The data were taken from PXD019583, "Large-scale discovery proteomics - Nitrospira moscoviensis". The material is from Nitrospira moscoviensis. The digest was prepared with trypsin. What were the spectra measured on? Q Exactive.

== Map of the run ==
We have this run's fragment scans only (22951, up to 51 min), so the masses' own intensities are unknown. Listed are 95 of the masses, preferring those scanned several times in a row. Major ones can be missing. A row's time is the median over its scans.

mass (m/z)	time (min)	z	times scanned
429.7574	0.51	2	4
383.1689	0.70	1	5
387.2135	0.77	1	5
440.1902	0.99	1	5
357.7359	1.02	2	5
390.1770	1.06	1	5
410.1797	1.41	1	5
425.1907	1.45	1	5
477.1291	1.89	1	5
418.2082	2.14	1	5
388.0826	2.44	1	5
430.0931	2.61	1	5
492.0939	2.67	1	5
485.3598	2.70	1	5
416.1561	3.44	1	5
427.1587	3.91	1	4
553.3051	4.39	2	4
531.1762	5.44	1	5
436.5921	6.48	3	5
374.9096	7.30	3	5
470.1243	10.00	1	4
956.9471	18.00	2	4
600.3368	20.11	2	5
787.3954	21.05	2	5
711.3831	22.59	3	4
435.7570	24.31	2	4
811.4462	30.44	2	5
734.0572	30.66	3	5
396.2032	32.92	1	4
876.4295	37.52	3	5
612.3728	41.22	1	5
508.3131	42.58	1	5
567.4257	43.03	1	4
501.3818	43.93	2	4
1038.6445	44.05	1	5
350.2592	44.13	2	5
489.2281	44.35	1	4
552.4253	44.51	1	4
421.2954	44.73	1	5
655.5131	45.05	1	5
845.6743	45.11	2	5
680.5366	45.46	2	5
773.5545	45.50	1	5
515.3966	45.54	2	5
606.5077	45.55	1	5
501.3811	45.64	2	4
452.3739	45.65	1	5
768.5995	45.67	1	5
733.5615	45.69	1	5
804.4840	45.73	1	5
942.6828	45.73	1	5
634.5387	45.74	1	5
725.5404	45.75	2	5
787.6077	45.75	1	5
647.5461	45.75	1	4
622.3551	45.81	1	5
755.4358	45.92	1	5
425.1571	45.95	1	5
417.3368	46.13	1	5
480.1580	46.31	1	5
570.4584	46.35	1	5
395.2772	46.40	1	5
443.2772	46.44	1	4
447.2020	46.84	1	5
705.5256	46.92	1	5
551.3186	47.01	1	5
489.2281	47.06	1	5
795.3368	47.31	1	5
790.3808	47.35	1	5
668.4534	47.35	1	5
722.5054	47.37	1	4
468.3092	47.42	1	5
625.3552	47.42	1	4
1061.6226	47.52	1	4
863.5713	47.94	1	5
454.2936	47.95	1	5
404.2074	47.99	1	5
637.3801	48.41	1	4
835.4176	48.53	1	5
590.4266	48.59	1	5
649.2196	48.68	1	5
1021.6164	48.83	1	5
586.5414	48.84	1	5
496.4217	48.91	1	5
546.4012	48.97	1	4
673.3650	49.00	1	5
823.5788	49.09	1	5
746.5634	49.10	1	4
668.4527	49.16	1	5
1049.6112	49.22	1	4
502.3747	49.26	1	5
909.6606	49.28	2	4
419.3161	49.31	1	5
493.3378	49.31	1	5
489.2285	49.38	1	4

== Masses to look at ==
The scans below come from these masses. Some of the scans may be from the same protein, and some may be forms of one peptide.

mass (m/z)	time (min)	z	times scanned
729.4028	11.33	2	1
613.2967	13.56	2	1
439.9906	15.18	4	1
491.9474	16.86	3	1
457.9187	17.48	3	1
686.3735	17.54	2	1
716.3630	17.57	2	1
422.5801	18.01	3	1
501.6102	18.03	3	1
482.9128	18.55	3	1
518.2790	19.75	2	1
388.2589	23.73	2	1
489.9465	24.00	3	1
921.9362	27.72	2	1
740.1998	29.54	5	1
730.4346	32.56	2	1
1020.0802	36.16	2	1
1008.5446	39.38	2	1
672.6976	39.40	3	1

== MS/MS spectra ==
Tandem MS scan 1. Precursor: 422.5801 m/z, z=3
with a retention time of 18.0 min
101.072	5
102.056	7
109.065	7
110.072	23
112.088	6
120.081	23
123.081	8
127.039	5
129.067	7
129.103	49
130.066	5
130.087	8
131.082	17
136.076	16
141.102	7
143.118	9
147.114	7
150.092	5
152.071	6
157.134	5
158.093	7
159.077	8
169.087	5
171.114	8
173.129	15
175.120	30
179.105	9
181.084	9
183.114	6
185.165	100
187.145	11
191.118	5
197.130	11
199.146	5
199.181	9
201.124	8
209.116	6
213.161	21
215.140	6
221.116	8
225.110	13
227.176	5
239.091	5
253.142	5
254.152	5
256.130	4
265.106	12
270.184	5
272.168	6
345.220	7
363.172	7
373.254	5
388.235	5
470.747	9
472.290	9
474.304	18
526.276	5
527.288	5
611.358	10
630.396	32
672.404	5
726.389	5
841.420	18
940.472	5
Matched peaks: y1 = 175.120; y3 = 373.254; y4 = 474.304; y5 = 611.358; y6 = 726.389; y7 = 841.420; y8 = 940.472; y8^2+ = 470.747; y9^2+ = 527.288; b2 = 213.161; y1-17 = 158.093; a2 = 185.165; immonium H = 110.072; immonium R-17 = 112.088
Shortlist:
1) VLLVDDHTVVR, 99%
From: Putative Histidine kinase family (NITMOv2_2701, A0A0K2GER9)

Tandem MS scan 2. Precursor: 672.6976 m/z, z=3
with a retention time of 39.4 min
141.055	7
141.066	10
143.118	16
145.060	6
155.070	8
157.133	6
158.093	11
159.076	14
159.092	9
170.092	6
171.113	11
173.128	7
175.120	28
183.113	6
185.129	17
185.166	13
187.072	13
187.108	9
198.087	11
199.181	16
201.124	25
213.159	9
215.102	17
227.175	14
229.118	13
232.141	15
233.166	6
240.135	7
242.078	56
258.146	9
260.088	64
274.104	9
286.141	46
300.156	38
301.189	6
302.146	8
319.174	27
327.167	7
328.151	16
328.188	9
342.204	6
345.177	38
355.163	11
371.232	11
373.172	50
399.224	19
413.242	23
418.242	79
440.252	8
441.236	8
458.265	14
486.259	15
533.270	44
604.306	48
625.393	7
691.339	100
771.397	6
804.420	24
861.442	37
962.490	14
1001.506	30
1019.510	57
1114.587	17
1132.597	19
Matched peaks: y1 = 175.120; y2 = 232.141; y3 = 319.174; y4 = 418.242; y5 = 533.270; y6 = 604.306; y7 = 691.339; y8 = 804.420; y9 = 861.442; y10 = 962.490; y11 = 1019.510; y12 = 1132.597; b2 = 145.060; b3 = 260.088; b4 = 373.172; b5 = 486.259; b8 = 771.397; y1-17 = 158.093; y3-17 = 302.146; y11-18 = 1001.506; y12-18 = 1114.587; b3-18 = 242.078; b4-18 = 355.163; a4 = 345.177; a5 = 458.265; GT-18 internal = 141.066; LG-28 internal = 143.118; AL-28 internal = 157.133; GT internal = 159.076; LG internal = 171.113; LS-28 internal = 173.128; LS-18 internal = 183.113; AL internal = 185.129; IV-28 internal = 185.166; DA internal = 187.072; VS internal = 187.108; LI-28 internal = 199.181; LS internal = 201.124; IV internal = 213.159; VD internal = 215.102; LI internal = 227.175; DL internal = 229.118; GLS-18 internal = 240.135; GLS internal = 258.146; SAD internal = 274.104; VDA internal = 286.141; DAL internal = 300.156; IVD internal = 328.188; DLI internal = 342.204; IVDA internal = 399.224; DALL internal = 413.242
Shortlist:
1) GSDLIVDALLGTGLSADVSGR, 90%
From: Bifunctional NAD(P)H-hydrate repair enzyme (nnr, A0A0K2GIS6)

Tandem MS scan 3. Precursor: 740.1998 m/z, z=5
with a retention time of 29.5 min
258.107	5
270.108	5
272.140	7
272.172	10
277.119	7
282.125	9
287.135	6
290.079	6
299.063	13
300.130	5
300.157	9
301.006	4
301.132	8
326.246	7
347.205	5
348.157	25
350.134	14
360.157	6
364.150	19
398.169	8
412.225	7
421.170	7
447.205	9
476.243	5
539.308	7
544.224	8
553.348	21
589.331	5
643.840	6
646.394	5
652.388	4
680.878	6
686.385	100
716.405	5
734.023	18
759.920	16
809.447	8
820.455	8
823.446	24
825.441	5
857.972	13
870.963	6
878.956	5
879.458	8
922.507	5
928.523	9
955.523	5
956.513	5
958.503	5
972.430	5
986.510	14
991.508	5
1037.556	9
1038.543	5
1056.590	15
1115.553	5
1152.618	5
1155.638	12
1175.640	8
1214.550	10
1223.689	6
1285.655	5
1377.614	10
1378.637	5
Matched peaks: y5 = 539.308; y6 = 652.388; y12 = 1223.689; y13^2+ = 680.878; y16^2+ = 809.447; y17^2+ = 857.972; b3 = 350.134; b4 = 421.170; b20^2+ = 991.508
Shortlist:
1) YADAIDAINGAGRPVVAVDLPSGLHADTGKVLGHAVR picked at isotope +1, 30%
2) YADAIDAIN(deam)GAGRPVVAVDLPSGLHADTGKVLGHAVR, 30%
3) none of these, 40%
From: Bifunctional NAD(P)H-hydrate repair enzyme (nnr, A0A0K2GIS6), if the peptide is right

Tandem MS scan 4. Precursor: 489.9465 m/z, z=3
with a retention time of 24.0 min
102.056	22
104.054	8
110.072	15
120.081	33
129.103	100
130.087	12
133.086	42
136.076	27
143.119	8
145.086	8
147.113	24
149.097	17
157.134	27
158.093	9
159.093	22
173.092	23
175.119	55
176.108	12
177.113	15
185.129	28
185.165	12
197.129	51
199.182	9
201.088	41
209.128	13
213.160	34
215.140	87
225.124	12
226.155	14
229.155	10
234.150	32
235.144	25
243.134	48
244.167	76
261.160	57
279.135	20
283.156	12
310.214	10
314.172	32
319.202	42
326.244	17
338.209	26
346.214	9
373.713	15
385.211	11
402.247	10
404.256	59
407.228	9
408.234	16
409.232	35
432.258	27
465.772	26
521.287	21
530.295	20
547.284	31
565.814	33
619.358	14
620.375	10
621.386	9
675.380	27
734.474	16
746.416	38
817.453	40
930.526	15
Matched peaks: y1 = 175.119; y3 = 432.258; y4 = 547.284; y5 = 675.380; y6 = 746.416; y6^2+ = 373.713; y7 = 817.453; y7^2+ = 409.232; y8^2+ = 465.772; y9^2+ = 530.295; y10^2+ = 565.814; b2 = 225.124; b3 = 338.209; y1-17 = 158.093; y9-18^2+ = 521.287; a2 = 197.129; a3 = 310.214; LAE internal = 314.172; AELA internal = 385.211; immonium E = 102.056
Shortlist:
1) (pyro)-QLLAELAAKDKER, 99%
From: Pyruvate:ferredoxin oxidoreductase, beta subunit (porB, A0A0K2G8G1)

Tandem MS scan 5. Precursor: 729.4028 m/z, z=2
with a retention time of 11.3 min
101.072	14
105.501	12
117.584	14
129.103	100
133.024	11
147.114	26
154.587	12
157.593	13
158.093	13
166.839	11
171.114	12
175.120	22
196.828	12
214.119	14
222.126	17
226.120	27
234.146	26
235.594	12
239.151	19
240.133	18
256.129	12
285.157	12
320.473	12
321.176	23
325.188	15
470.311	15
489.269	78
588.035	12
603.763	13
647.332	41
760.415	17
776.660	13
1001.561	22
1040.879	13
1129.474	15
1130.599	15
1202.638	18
Matched peaks: y1 = 147.114; y2 = 234.146; y3 = 321.176; y5 = 489.269; y7 = 647.332; y8 = 760.415; y10 = 1001.561; y11 = 1130.599; y1-18 = 129.103; b2-18 = 239.151; b2-17 = 240.133; GTP internal = 256.129; immonium Q = 101.072
Shortlist:
1) KQAEIQLGTPASSK, 99%
From: Lipoprotein SmpA/OmlA domain-containing protein (NITMOv2_4555, A0A0K2GJA1)

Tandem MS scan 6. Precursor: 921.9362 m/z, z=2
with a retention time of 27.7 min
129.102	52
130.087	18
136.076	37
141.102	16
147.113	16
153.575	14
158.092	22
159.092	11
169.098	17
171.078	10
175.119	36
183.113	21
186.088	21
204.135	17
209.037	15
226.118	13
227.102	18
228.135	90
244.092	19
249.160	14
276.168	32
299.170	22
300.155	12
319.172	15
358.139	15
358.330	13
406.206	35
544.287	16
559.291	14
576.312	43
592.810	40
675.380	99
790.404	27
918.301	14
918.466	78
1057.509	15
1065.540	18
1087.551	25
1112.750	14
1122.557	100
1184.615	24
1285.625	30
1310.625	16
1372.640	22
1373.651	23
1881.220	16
Matched peaks: y1 = 175.119; y3 = 319.172; y4 = 406.206; y6 = 576.312; y7 = 675.380; y8 = 790.404; y10 = 918.466; y11 = 1065.540; y12 = 1122.557; y13 = 1285.625; y14 = 1372.640; b2 = 228.135; b3 = 299.170; y1-17 = 158.092; y6-17 = 559.291; NA internal = 186.088; AGD internal = 244.092; NAGD internal = 358.139; immonium Y = 136.076; y14 isotope = 1373.651
Shortlist:
1) LNAGDSYGFGADVGLSGSR, 99%
From: Gamma-glutamyl phosphate reductase (proA, A0A0K2GAX5)

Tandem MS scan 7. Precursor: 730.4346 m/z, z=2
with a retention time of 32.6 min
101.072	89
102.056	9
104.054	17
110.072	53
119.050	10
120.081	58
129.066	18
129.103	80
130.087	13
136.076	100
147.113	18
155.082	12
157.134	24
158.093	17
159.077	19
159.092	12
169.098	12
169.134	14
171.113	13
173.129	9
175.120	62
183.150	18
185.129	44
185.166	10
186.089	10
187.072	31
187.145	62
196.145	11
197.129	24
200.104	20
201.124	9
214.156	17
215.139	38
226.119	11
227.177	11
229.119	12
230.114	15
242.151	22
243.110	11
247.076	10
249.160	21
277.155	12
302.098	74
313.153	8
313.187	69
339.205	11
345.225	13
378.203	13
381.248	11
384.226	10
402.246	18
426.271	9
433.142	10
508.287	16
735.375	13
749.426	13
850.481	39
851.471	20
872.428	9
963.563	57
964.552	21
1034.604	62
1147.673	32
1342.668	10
Matched peaks: y1 = 175.120; y3 = 345.225; y4 = 508.287; y6 = 749.426; y7 = 850.481; y8 = 963.563; y9 = 1034.604; y10 = 1147.673; b2 = 185.129; b3 = 313.187; b4 = 426.271; y1-17 = 158.093; a2 = 157.134; AQLA internal = 384.226; immonium Q = 101.072; immonium Y = 136.076
Shortlist:
1) LAQLALTQLYGIR, 99%
From: 4-hydroxythreonine-4-phosphate dehydrogenase (pdxA, A0A0K2G7I5)

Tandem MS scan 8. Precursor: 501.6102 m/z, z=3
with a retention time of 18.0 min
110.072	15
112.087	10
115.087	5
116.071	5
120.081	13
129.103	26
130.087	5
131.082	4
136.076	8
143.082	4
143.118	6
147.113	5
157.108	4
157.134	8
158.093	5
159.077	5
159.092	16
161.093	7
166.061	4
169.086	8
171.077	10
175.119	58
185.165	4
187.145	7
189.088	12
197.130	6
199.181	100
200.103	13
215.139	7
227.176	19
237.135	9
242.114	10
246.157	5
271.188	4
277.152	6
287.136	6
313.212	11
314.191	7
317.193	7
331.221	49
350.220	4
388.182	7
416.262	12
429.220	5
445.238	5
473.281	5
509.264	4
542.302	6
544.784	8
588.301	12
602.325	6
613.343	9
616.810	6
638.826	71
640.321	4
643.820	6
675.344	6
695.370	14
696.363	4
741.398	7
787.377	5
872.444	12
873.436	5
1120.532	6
Matched peaks: y1 = 175.119; y2 = 331.221; y7^2+ = 445.238; y8^2+ = 509.264; y9^2+ = 544.784; y10^2+ = 588.301; y11^2+ = 638.826; y12^2+ = 695.370; b2 = 227.176; y1-18 = 157.108; y1-17 = 158.093; y2-18 = 313.212; y2-17 = 314.191; y3-17 = 429.220; y4-17 = 542.302; y5-17 = 613.343; y6-17 = 741.398; y7-17 = 872.444; a2 = 199.181; SA-28 internal = 131.082; SA internal = 159.077; TS-28 internal = 161.093; TS-18 internal = 171.077; IT-28 internal = 187.145; TS internal = 189.088; IT-18 internal = 197.130; AQ internal = 200.103; IT internal = 215.139; SAQ internal = 287.136; TSAQ internal = 388.182; immonium R-17 = 112.087
Shortlist:
1) IITSAQMQALDRR, 99%
From: Bifunctional NAD(P)H-hydrate repair enzyme (nnr, A0A0K2GIS6)

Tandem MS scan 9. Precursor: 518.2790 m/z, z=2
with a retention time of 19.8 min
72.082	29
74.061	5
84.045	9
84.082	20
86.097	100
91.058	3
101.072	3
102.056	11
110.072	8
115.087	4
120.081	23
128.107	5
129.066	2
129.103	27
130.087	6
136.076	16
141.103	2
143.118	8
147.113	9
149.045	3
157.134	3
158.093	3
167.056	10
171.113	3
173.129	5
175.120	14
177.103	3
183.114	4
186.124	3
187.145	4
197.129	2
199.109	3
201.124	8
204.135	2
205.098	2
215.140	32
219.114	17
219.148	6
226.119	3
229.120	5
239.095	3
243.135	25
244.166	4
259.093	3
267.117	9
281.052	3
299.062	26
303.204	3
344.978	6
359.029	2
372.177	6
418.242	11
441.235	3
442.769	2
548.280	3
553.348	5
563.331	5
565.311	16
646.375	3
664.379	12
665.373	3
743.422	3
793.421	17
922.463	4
Matched peaks: y1 = 175.120; y4 = 418.242; y5 = 565.311; y6 = 664.379; y7 = 793.421; y8 = 922.463; b2 = 243.135; b3 = 372.177; y1-17 = 158.093; y5-17 = 548.280; y6-18 = 646.375; a2 = 215.140; FG-28 internal = 177.103; EV-28 internal = 201.124; FG internal = 205.098; EV internal = 229.120; EE internal = 259.093; immonium V = 72.082; immonium E-18 = 84.045; immonium L/I = 86.097; immonium E = 102.056; immonium F = 120.081
Shortlist:
1) LEEVFGSVR, 99%
From: Bifunctional NAD(P)H-hydrate repair enzyme (nnr, A0A0K2GIS6)

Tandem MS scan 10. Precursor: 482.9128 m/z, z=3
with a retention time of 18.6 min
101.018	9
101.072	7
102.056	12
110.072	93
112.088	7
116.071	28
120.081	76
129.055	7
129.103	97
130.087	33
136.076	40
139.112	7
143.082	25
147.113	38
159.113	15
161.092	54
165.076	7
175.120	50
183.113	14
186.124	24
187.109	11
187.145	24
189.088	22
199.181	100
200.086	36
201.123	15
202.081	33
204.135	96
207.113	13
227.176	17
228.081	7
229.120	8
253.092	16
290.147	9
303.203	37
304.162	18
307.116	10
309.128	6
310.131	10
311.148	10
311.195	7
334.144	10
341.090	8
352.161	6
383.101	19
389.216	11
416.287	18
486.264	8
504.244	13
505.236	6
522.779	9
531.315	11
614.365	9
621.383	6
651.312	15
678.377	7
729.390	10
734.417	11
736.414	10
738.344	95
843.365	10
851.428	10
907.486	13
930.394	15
Matched peaks: y1 = 147.113; y2 = 204.135; y3 = 303.203; y4 = 416.287; y5 = 531.315; y6 = 678.377; y9 = 907.486; y10^2+ = 522.779; b2 = 189.088; y1-18 = 129.103; y1-17 = 130.087; y2-18 = 186.124; y2-17 = 187.109; a2 = 161.092; VDH internal = 352.161; immonium H = 110.072; immonium F = 120.081
Shortlist:
1) TSVDHGTAFDIVGK, 99%
From: 4-hydroxythreonine-4-phosphate dehydrogenase (pdxA, A0A0K2G7I5)

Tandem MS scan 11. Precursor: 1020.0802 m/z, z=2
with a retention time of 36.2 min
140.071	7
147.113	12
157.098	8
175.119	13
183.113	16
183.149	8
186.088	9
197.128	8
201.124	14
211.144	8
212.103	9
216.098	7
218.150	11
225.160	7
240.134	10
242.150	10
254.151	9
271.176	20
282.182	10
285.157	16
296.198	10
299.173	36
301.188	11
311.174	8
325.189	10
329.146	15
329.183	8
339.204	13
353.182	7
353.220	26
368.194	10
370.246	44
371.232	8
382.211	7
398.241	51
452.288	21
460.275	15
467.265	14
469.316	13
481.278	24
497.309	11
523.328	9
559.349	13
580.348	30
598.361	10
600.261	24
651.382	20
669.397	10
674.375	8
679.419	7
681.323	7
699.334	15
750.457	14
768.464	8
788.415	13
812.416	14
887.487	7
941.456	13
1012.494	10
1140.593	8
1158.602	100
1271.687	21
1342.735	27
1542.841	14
Matched peaks: y1 = 147.113; y2 = 218.150; y4 = 460.275; y5 = 559.349; y6 = 674.375; y7 = 788.415; y8 = 887.487; y11 = 1158.602; y12 = 1271.687; y13 = 1342.735; y15 = 1542.841; b2 = 157.098; b4 = 285.157; b5 = 398.241; b6 = 497.309; b7 = 598.361; b9 = 768.464; y2-17 = 201.124; y3-18 = 329.183; y11-18 = 1140.593; b7-18 = 580.348; b8-18 = 679.419; b9-18 = 750.457; a5 = 370.246; a6 = 469.316; IP-28 internal = 183.149; GAG internal = 186.088; IP internal = 211.144; AGL internal = 242.150; AIP internal = 282.182; GAGL internal = 299.173; VND internal = 329.146; GLVT internal = 371.232; PSSVND internal = 600.261
Shortlist:
1) VGAGLVTVAIPSSVNDVLEAK, 99%
From: Bifunctional NAD(P)H-hydrate repair enzyme (nnr, A0A0K2GIS6)

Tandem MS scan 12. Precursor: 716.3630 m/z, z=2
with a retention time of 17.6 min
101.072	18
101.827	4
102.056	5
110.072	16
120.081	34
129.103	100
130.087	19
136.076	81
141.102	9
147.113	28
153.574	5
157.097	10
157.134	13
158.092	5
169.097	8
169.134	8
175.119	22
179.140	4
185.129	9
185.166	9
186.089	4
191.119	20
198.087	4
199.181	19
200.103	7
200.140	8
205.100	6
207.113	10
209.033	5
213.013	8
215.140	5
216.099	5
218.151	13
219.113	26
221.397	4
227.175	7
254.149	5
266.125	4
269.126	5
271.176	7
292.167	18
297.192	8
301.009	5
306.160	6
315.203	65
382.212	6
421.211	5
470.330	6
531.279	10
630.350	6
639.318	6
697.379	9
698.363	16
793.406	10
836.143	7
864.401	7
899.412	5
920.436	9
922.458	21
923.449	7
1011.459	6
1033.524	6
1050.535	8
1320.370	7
Matched peaks: y1 = 147.113; y2 = 218.151; y3 = 315.203; y5 = 531.279; y6 = 630.350; y7 = 793.406; y8 = 922.458; y9 = 1050.535; b2 = 219.113; b5 = 639.318; y1-18 = 129.103; y1-17 = 130.087; y2-18 = 200.140; y3-18 = 297.192; y9-17 = 1033.524; a2 = 191.119; PA-28 internal = 141.102; PA internal = 169.097; YK internal = 292.167; YKE internal = 421.211; immonium E = 102.056; immonium F = 120.081; immonium Y = 136.076
Shortlist:
1) FAYKEYVSEPAK, 99%
From: Pyruvate:ferredoxin oxidoreductase, beta subunit (porB, A0A0K2G8G1)

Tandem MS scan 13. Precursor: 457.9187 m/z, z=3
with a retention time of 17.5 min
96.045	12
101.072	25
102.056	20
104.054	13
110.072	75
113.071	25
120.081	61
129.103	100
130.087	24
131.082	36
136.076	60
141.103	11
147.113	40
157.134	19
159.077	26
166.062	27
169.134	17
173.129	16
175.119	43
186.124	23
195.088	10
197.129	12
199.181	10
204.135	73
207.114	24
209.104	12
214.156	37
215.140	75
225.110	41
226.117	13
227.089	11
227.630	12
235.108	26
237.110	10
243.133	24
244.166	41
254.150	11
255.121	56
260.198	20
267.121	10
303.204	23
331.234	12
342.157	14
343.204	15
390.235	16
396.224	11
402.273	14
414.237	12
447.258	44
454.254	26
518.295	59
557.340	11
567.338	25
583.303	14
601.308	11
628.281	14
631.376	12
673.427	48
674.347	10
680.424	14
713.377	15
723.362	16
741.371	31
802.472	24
Matched peaks: y1 = 147.113; y2 = 204.135; y3 = 303.204; y4 = 390.235; y5 = 447.258; y6 = 518.295; y7 = 631.376; b2 = 159.077; b7 = 628.281; b8 = 741.371; y1-18 = 129.103; y1-17 = 130.087; y2-18 = 186.124; b8-18 = 723.362; a2 = 131.082; a8 = 713.377; FGH internal = 342.157; immonium H = 110.072; immonium F = 120.081
Shortlist:
1) GTFGHAGLIAGSVGK, 99%
From: Bifunctional NAD(P)H-hydrate repair enzyme (nnr, A0A0K2GIS6)

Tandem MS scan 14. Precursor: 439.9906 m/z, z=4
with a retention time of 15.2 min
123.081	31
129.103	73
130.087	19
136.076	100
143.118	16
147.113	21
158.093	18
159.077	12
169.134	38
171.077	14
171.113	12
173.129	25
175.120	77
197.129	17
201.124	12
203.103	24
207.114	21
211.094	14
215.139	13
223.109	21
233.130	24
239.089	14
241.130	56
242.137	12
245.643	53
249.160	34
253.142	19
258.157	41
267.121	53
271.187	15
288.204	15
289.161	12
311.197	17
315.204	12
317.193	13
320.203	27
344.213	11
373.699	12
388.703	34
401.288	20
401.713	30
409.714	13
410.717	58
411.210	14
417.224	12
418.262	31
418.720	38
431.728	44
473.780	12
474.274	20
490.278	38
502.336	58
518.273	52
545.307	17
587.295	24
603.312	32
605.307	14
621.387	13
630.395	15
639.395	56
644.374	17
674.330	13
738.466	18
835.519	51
Matched peaks: y1 = 175.120; y2 = 288.204; y3 = 401.288; y4 = 502.336; y5 = 639.395; y5^2+ = 320.203; y6 = 738.466; y7 = 835.519; y7^2+ = 418.262; b2 = 258.157; b4 = 518.273; b5 = 605.307; y1-17 = 158.093; y5-18 = 621.387; y5-18^2+ = 311.197; y8-18^2+ = 473.780; y8-17^2+ = 474.274; b2-17 = 241.130; b5-18 = 587.295; b6-18 = 674.330; a4 = 490.278; PV-28 internal = 169.134; PV internal = 197.129; TL internal = 215.139; RPY internal = 417.224; immonium Y = 136.076
Shortlist:
1) TRPYSSTEPVHTLIR, 99%
From: Bifunctional NAD(P)H-hydrate repair enzyme (nnr, A0A0K2GIS6)

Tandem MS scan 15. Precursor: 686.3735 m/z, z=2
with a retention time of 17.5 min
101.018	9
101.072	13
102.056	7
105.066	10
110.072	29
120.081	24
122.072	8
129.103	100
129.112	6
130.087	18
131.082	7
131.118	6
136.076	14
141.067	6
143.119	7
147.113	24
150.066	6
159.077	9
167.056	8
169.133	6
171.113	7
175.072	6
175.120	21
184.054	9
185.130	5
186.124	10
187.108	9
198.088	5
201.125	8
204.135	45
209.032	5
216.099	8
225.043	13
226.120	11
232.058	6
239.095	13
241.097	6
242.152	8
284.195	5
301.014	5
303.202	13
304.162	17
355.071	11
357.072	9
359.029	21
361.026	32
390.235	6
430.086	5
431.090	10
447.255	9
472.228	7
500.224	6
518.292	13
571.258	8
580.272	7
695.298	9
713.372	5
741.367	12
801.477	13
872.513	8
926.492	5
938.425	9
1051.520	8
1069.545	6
Same neutral mass as scan 13, at another charge and at about the same time. Shared peaks include scan 13's b2, b8, y1, y2, y3, y4, y5 and y6.
Matched peaks: y1 = 147.113; y2 = 204.135; y3 = 303.202; y4 = 390.235; y5 = 447.255; y6 = 518.292; y9 = 801.477; y10 = 872.513; b2 = 159.077; b5 = 500.224; b6 = 571.258; b8 = 741.367; b12 = 1069.545; y1-18 = 129.103; y1-17 = 130.087; y2-18 = 186.124; y2-17 = 187.108; b2-18 = 141.067; b12-18 = 1051.520; a2 = 131.082; a5 = 472.228; a8 = 713.372; AGS-18 internal = 198.088; AGS internal = 216.099; GLI internal = 284.195; immonium H = 110.072; immonium F = 120.081
Shortlist:
1) GTFGHAGLIAGSVGK, 99%
From: Bifunctional NAD(P)H-hydrate repair enzyme (nnr, A0A0K2GIS6)

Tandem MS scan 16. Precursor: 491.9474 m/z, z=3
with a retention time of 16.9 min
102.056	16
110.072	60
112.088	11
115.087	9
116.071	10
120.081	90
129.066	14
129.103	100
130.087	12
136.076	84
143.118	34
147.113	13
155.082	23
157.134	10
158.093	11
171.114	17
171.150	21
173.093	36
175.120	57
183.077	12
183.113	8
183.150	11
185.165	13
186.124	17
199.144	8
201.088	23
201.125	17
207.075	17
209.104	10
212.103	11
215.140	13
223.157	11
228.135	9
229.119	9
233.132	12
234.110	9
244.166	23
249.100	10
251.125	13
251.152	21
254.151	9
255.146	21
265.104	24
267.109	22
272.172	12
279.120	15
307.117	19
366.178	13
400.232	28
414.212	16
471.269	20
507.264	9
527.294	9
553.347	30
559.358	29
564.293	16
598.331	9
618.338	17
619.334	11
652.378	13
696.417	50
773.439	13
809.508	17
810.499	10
Matched peaks: y1 = 175.120; y5 = 559.358; y6 = 696.417; y7 = 809.508; b2 = 201.088; y1-17 = 158.093; b2-18 = 183.077; a1 = 102.056; a2 = 173.093; VEH internal = 366.178; immonium H = 110.072; immonium R-17 = 112.088
Shortlist:
1) EAVVEHLHGTILR, 90%
From: Putative Histidine kinase family (NITMOv2_2701, A0A0K2GER9)

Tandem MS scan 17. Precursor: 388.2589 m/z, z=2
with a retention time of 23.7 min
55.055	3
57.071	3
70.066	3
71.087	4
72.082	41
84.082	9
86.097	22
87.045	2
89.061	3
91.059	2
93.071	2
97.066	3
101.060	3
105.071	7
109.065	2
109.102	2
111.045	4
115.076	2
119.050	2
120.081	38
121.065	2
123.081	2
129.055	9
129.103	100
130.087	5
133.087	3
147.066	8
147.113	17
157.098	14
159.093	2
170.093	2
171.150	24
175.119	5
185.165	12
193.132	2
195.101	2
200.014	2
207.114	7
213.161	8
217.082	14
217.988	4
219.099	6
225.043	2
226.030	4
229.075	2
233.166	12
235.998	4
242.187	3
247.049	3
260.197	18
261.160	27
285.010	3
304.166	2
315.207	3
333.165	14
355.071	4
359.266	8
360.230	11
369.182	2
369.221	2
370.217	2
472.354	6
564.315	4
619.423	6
Matched peaks: y1 = 147.113; y2 = 260.197; y3 = 359.266; y4 = 472.354; y5 = 619.423; b2 = 157.098; b3 = 304.166; y1-17 = 130.087; y2-18 = 242.187; a2 = 129.103; LV-28 internal = 185.165; LV internal = 213.161; FL-28 internal = 233.166; FL internal = 261.160; VFL internal = 360.230; immonium V = 72.082; immonium K-17 = 84.082; immonium L/I = 86.097; immonium F = 120.081
Shortlist:
1) GVFLVLK, 99%
From: Bifunctional NAD(P)H-hydrate repair enzyme (nnr, A0A0K2GIS6)

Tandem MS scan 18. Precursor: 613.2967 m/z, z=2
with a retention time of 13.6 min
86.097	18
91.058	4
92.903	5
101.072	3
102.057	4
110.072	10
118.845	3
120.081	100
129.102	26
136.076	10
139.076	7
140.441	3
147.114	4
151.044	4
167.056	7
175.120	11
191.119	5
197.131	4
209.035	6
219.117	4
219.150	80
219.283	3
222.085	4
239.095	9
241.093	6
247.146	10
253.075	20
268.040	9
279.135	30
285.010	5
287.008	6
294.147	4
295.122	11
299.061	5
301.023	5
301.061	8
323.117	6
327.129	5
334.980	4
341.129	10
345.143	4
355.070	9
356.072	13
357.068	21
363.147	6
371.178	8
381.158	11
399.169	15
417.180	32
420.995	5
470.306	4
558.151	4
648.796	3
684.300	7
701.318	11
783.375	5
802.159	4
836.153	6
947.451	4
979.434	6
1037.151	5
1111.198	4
Matched peaks: no assignments
Shortlist: unidentified

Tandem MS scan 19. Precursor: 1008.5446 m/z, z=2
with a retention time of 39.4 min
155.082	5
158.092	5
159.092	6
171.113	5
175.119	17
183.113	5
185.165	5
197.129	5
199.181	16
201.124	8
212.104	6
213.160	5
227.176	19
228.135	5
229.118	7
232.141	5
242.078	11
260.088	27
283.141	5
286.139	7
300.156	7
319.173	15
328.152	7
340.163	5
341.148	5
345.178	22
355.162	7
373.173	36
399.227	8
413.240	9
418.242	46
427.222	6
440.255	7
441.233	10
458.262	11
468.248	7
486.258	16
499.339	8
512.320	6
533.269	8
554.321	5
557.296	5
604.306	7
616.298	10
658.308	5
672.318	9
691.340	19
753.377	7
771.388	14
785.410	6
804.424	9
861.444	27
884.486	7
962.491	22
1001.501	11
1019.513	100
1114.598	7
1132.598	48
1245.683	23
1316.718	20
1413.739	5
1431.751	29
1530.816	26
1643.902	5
The same neutral mass as scan 2, in a different charge state and at about the same time. Recurring here: scan 2's y5, y6, y7, y8, y9, y10, y11 and y12.
Matched peaks: y1 = 175.119; y2 = 232.141; y3 = 319.173; y4 = 418.242; y5 = 533.269; y6 = 604.306; y7 = 691.340; y8 = 804.424; y9 = 861.444; y10 = 962.491; y11 = 1019.513; y12 = 1132.598; y13 = 1245.683; y14 = 1316.718; y15 = 1431.751; y16 = 1530.816; y17 = 1643.902; b3 = 260.088; b4 = 373.173; b5 = 486.258; b8 = 771.388; y1-17 = 158.092; y11-18 = 1001.501; y12-18 = 1114.598; y15-18 = 1413.739; b3-18 = 242.078; b4-18 = 355.162; b5-18 = 468.248; b8-18 = 753.377; a4 = 345.178; a5 = 458.262; LG internal = 171.113; LS-18 internal = 183.113; IV-28 internal = 185.165; LI-28 internal = 199.181; LS internal = 201.124; IV internal = 213.160; LI internal = 227.176; DL internal = 229.118; VDA internal = 286.139; DAL internal = 300.156; IVDA internal = 399.227; DALL internal = 413.240
Shortlist:
1) GSDLIVDALLGTGLSADVSGR, 90%
From: Bifunctional NAD(P)H-hydrate repair enzyme (nnr, A0A0K2GIS6)

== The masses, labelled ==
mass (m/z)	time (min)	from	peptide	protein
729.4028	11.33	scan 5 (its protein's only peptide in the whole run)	KQAEIQLGTPASSK	Lipoprotein SmpA/OmlA domain-containing protein (A0A0K2GJA1) (rests on one peptide)
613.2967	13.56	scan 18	unknown	-
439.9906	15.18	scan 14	TRPYSSTEPVHTLIR	nnr
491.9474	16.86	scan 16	EAVVEHLHGTILR	Putative Histidine kinase family (A0A0K2GER9)
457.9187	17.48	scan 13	GTFGHAGLIAGSVGK	nnr
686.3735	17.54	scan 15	GTFGHAGLIAGSVGK	nnr
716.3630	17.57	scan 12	FAYKEYVSEPAK	porB
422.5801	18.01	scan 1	VLLVDDHTVVR	Putative Histidine kinase family (A0A0K2GER9)
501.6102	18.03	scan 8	IITSAQMQALDRR	nnr
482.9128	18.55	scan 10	TSVDHGTAFDIVGK	pdxA
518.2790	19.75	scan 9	LEEVFGSVR	nnr
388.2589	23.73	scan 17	GVFLVLK	nnr
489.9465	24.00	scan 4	(pyro)-QLLAELAAKDKER	porB
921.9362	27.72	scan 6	LNAGDSYGFGADVGLSGSR	proA
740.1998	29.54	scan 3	YADAIDAINGAGRPVVAVDLPSGLHADTGKVLGHAVR picked at isotope +1 (only a guess)	nnr, if the peptide is right
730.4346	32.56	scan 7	LAQLALTQLYGIR	pdxA
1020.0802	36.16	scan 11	VGAGLVTVAIPSSVNDVLEAK	nnr
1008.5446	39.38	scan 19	GSDLIVDALLGTGLSADVSGR	nnr
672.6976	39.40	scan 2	GSDLIVDALLGTGLSADVSGR	nnr

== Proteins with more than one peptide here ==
- Scans 1 and 16: 2 peptides of Putative Histidine kinase family (NITMOv2_2701, A0A0K2GER9). These scans cover residues 542-552 and 643-655 of its 685 residues.
- Scans 2, 8, 9, 11, 13, 14, 15, 17 and 19: 7 peptides of Bifunctional NAD(P)H-hydrate repair enzyme (nnr, A0A0K2GIS6). These scans cover residues 4-16, 40-48, 110-145, 249-263, 277-297 and 420-426 of its 518 residues. Scan 3 may belong here too.
- Scans 4 and 12: 2 peptides of Pyruvate:ferredoxin oxidoreductase, beta subunit (porB, A0A0K2G8G1). These scans cover residues 265-289 of its 302 residues.
- Scans 7 and 10: 2 peptides of 4-hydroxythreonine-4-phosphate dehydrogenase (pdxA, A0A0K2G7I5). These scans cover residues 203-215 and 309-322 of its 350 residues.